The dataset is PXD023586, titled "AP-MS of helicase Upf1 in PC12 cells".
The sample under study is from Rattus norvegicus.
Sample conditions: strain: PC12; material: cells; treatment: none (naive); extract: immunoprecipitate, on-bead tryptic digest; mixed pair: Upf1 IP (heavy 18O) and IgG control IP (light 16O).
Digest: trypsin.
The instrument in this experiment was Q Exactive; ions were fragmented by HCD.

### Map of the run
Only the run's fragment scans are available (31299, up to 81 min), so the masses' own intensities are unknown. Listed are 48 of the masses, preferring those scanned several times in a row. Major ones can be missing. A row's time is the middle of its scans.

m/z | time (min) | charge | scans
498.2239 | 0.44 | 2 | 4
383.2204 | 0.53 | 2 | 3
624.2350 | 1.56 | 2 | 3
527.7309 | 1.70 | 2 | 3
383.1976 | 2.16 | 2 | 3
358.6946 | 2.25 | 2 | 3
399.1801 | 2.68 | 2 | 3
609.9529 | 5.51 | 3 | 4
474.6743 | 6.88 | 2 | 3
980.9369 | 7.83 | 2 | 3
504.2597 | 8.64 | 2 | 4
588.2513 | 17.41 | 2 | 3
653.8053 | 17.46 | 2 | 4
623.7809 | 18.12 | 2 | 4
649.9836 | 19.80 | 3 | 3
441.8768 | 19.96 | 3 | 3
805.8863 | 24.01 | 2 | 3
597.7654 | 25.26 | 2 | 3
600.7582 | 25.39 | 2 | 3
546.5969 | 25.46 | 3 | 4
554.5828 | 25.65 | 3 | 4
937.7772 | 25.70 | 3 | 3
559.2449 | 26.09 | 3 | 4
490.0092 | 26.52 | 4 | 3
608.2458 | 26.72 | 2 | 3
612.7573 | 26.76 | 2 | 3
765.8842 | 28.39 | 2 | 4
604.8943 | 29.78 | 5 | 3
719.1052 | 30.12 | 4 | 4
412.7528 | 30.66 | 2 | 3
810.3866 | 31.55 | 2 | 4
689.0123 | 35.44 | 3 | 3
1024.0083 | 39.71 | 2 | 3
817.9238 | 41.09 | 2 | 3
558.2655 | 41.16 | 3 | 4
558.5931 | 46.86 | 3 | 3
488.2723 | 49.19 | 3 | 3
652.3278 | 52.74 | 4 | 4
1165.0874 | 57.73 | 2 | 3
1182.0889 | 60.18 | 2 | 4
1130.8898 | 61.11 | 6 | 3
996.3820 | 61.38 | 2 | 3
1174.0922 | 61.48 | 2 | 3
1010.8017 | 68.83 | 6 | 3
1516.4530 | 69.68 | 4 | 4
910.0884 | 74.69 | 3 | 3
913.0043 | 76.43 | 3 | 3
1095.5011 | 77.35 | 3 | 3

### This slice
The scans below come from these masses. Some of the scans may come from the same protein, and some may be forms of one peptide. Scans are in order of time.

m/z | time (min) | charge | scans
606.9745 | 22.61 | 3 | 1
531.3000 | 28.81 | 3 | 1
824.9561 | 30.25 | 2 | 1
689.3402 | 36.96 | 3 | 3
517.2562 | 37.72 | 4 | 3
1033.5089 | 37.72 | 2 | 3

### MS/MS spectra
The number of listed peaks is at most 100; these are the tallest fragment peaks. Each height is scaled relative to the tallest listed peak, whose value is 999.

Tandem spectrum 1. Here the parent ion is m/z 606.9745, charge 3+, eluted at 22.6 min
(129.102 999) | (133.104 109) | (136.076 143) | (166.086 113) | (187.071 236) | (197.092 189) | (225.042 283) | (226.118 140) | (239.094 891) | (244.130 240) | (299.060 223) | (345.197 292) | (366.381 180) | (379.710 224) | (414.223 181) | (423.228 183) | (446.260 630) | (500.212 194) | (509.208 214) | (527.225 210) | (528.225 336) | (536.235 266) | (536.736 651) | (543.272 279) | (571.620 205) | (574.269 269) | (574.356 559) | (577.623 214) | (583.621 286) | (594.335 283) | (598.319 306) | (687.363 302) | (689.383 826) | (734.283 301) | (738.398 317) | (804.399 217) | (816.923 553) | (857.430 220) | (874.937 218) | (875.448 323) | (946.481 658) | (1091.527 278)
Fragment ions: 446.26: y4, 574.36: y5, 689.38: y6, 345.20: y6^2+, 804.40: y7, 875.45: y8, 946.48: y9, 594.34: y11^2+, 687.36: y13^2+, 816.92: y16^2+, 187.07: b2, 129.10: y1-H2O, 244.13: y2-H2O, 857.43: y8-H2O
Putative peptide: AN[Deamidated]GTTADKIAADN[Deamidated]KLADK (98%)
From: Immunoglobulin G-binding protein A (spa, P38507, Staphylococcus aureus), a common contaminant

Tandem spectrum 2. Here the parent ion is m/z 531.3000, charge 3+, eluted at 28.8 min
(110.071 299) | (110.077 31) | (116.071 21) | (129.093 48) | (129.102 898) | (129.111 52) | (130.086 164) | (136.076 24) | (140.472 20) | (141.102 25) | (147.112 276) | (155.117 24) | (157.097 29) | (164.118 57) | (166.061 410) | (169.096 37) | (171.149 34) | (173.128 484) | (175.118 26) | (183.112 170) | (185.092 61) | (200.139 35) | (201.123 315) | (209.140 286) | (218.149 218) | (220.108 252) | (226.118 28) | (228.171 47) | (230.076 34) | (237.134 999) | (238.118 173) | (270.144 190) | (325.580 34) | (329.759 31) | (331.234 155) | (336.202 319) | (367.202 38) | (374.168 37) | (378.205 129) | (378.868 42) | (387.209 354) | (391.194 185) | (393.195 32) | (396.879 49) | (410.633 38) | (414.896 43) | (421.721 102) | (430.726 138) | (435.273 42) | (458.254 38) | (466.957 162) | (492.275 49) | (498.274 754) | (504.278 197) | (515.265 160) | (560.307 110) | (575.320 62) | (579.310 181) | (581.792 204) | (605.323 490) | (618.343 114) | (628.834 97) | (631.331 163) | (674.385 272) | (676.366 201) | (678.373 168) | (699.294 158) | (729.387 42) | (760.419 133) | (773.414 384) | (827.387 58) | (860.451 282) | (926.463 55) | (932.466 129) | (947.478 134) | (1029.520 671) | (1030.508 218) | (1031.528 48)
Fragment ions: 147.11: y1, 218.15: y2, 331.23: y3, 560.31: y5, 760.42: y7, 932.47: y9, 1029.52: y10, 515.27: y10^2+, 579.31: y11^2+, 678.37: y13^2+, 498.27: y14^3+, 237.13: b2, 336.20: b3, 435.27: b4, 631.33: b12^2+, 129.10: y1-H2O, 130.09: y1-NH3, 200.14: y2-H2O, 201.12: y2-NH3, 458.25: b9-H2O^2+, 209.14: a2, 110.07: imm H
Putative peptide: VHVVKPGDTVNDIAK (99%)
From: Immunoglobulin G-binding protein A (spa, P38507, Staphylococcus aureus), a common contaminant

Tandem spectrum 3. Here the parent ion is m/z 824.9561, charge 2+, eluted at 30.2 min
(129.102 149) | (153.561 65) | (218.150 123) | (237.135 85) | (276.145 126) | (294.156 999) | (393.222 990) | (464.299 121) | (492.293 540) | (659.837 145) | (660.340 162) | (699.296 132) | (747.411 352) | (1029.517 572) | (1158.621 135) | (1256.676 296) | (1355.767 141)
Relative to scan 2, this peptide measures about 57.02 Da heavier. Shared peaks include scan 2's y2 and y10. Moved by the same mass, divided by the ion's charge: scan 2's b2 to 294.16 (b3 here), b3 to 393.22 (b4 here), b4 to 492.29 (b5 here), b12^2+ to 659.84 (b13^2+ here).
Fragment ions: 218.15: y2, 1029.52: y10, 1256.68: y12, 1355.77: y13, 294.16: b3, 393.22: b4, 492.29: b5, 659.84: b13^2+, 276.15: b3-H2O, 129.10: a2, 464.30: a5, 237.14: internal VH, 660.34: b13^2+ 13C
Putative peptide: GVHVVKPGDTVNDIAK (90%)
From: Immunoglobulin G-binding protein A (spa, P38507, Staphylococcus aureus), a common contaminant

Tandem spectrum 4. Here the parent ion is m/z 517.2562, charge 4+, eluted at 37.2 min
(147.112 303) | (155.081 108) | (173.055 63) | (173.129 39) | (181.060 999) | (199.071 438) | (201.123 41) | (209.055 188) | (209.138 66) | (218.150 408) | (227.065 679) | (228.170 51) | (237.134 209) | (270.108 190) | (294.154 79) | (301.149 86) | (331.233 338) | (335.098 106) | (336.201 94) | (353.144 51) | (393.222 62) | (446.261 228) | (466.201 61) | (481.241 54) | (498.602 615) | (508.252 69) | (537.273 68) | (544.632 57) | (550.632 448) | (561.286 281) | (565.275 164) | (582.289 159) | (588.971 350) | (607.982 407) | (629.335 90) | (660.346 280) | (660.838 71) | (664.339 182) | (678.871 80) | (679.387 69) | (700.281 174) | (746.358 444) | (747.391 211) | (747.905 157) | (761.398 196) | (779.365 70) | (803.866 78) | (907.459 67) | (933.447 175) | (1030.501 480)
Compared with scan 2, this peptide measures about 474.12 Da heavier. The peaks in common include scan 2's y1, y2 and y3.
Fragment ions: 147.11: y1, 218.15: y2, 331.23: y3, 446.26: y4, 561.29: y5, 660.35: y6, 761.40: y7, 933.45: y9, 1030.50: y10, 629.34: y12^2+, 678.87: y13^2+, 747.39: y14^2+, 498.60: y14^3+, 550.63: y16^3+, 588.97: y17^3+, 607.98: y18^3+, 201.12: y2-NH3, 227.07: b2-H2O, 155.08: internal PG, 173.06: internal DG, 209.14: internal VH-CO, 228.17: internal VK, 237.13: internal VH, 270.11: internal PGD, 294.15: internal GVH, 336.20: internal VHV, 393.22: internal GVHV
Putative peptide: EDGN[Deamidated]GVHVVKPGDTVN[Deamidated]DIAK (90%)
From: Immunoglobulin G-binding protein A (spa, P38507, Staphylococcus aureus), a common contaminant

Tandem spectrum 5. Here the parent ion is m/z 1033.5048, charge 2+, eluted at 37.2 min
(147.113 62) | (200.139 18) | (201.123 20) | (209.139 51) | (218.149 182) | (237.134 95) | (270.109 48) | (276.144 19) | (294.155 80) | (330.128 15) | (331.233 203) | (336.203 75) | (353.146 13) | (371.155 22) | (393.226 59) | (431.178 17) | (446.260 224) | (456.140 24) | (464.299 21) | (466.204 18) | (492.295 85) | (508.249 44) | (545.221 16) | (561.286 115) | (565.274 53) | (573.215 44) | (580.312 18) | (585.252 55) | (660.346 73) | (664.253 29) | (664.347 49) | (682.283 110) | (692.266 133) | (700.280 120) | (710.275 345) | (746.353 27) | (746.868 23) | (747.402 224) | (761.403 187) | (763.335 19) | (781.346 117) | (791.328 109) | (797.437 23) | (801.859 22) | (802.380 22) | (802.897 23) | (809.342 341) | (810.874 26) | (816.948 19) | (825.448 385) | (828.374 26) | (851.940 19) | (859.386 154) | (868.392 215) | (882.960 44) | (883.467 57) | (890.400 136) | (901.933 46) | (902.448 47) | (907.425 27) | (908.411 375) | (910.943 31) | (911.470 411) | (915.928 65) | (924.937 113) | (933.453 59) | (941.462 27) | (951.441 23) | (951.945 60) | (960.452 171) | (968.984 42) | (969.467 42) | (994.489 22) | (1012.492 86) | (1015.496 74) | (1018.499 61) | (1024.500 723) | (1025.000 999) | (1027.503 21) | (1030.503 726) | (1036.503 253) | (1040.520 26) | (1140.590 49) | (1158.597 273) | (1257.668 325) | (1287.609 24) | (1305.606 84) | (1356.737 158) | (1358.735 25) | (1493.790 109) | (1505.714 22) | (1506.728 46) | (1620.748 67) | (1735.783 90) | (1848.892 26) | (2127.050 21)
Same neutral mass as scan 4, in a different charge state and at about the same time. Shared peaks include that scan's y2, y3, y4, y5, y7, y9, y10 and y14^2+.
Fragment ions: 147.11: y1, 218.15: y2, 331.23: y3, 446.26: y4, 561.29: y5, 761.40: y7, 933.45: y9, 1030.50: y10, 1158.60: y11, 1257.67: y12, 1356.74: y13, 1493.79: y14, 747.40: y14^2+, 825.45: y16^2+, 882.96: y17^2+, 911.47: y18^2+, 968.98: y19^2+, 573.22: b6, 710.28: b7, 809.34: b8, 908.41: b9, 1036.50: b10, 1305.61: b13, 1505.71: b15, 1620.75: b16, 810.87: b16^2+, 1735.78: b17, 868.39: b17^2+, 924.94: b18^2+, 960.45: b19^2+, 200.14: y2-H2O, 201.12: y2-NH3, 1012.49: y10-H2O, 1140.59: y11-H2O, 456.14: b5-H2O, 692.27: b7-H2O, 791.33: b8-H2O, 890.40: b9-H2O, 1018.50: b10-H2O, 859.39: b17-H2O^2+, 915.93: b18-H2O^2+, 951.44: b19-H2O^2+, 951.95: b19-NH3^2+, 545.22: a6, 682.28: a7, 781.35: a8, 1024.50: precursor-H2O^2+, 1025.00: precursor-NH3^2+, 209.14: internal VH-CO, 237.13: internal VH, 270.11: internal PGD, 294.16: internal GVH, 330.13: internal VN[Deamidated]D, 336.20: internal VHV, 371.16: internal PGDT, 393.23: internal GVHV, 431.18: internal DTVN[Deamidated], 464.30: internal HVVK, 585.25: internal PGDTVN[Deamidated], 883.47: y17^2+ 13C
Putative peptide: EDGN[Deamidated]GVHVVKPGDTVN[Deamidated]DIAK (99%)
From: Immunoglobulin G-binding protein A (spa, P38507, Staphylococcus aureus), a common contaminant

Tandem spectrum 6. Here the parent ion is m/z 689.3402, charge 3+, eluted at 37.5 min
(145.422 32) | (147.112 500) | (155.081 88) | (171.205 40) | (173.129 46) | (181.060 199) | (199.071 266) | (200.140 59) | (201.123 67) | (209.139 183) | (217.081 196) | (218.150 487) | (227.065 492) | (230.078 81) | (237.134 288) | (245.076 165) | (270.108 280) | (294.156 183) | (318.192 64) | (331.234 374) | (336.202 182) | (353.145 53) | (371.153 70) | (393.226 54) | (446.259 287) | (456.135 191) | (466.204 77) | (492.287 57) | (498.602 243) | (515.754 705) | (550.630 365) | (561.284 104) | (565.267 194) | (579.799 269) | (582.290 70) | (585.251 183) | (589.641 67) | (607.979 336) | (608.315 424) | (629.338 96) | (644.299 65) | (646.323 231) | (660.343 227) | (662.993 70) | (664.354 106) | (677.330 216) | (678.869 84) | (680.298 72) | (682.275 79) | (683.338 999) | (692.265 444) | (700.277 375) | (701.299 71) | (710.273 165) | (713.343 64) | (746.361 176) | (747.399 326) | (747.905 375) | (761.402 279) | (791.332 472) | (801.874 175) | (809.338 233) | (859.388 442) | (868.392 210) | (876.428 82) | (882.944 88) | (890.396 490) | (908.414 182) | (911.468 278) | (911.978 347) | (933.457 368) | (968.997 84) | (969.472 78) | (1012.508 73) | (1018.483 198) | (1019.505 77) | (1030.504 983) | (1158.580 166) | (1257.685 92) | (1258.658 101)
The same neutral mass as scan 4, at another charge and at about the same time. Shared peaks include that scan's y5, y7, y9, y10, y12^2+, y13^2+, y14^2+ and y18^3+.
Fragment ions: 147.11: y1, 218.15: y2, 331.23: y3, 446.26: y4, 561.28: y5, 761.40: y7, 876.43: y8, 933.46: y9, 1030.50: y10, 515.75: y10^2+, 579.80: y11^2+, 629.34: y12^2+, 678.87: y13^2+, 747.40: y14^2+, 911.47: y18^2+, 607.98: y18^3+, 646.32: y19^3+, 245.08: b2, 710.27: b7, 809.34: b8, 908.41: b9, 868.39: b17^2+, 200.14: y2-H2O, 201.12: y2-NH3, 227.07: b2-H2O, 456.14: b5-H2O, 692.27: b7-H2O, 791.33: b8-H2O, 890.40: b9-H2O, 1018.48: b10-H2O, 644.30: b13-H2O^2+, 801.87: b16-H2O^2+, 217.08: a2, 682.28: a7, 683.34: precursor-H2O^3+, 155.08: internal PG, 209.14: internal VH-CO, 230.08: internal GN[Deamidated]G, 237.13: internal VH, 270.11: internal PGD, 294.16: internal GVH, 336.20: internal VHV, 371.15: internal PGDT, 393.23: internal GVHV, 585.25: internal PGDTVN[Deamidated], 608.32: y18^3+ 13C, 747.91: y14^2+ 13C, 911.98: y18^2+ 13C
Putative peptide: EDGN[Deamidated]GVHVVKPGDTVN[Deamidated]DIAK (95%)
From: Immunoglobulin G-binding protein A (spa, P38507, Staphylococcus aureus), a common contaminant

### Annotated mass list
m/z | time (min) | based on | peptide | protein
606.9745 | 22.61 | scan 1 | AN[Deamidated]GTTADKIAADN[Deamidated]KLADK | spa of Staphylococcus aureus, a contaminant
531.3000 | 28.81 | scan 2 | VHVVKPGDTVNDIAK | spa of Staphylococcus aureus, a contaminant
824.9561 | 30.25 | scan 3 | GVHVVKPGDTVNDIAK | spa of Staphylococcus aureus, a contaminant
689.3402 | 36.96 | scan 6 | EDGN[Deamidated]GVHVVKPGDTVN[Deamidated]DIAK | spa of Staphylococcus aureus, a contaminant
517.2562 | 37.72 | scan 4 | EDGN[Deamidated]GVHVVKPGDTVN[Deamidated]DIAK | spa of Staphylococcus aureus, a contaminant
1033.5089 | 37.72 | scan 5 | EDGN[Deamidated]GVHVVKPGDTVN[Deamidated]DIAK | spa of Staphylococcus aureus, a contaminant

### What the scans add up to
- Scans 1, 2, 3, 4, 5 and 6: 4 peptides of Immunoglobulin G-binding protein A (spa, P38507, Staphylococcus aureus), a common contaminant. These scans cover residues 409-446 of its 508 residues.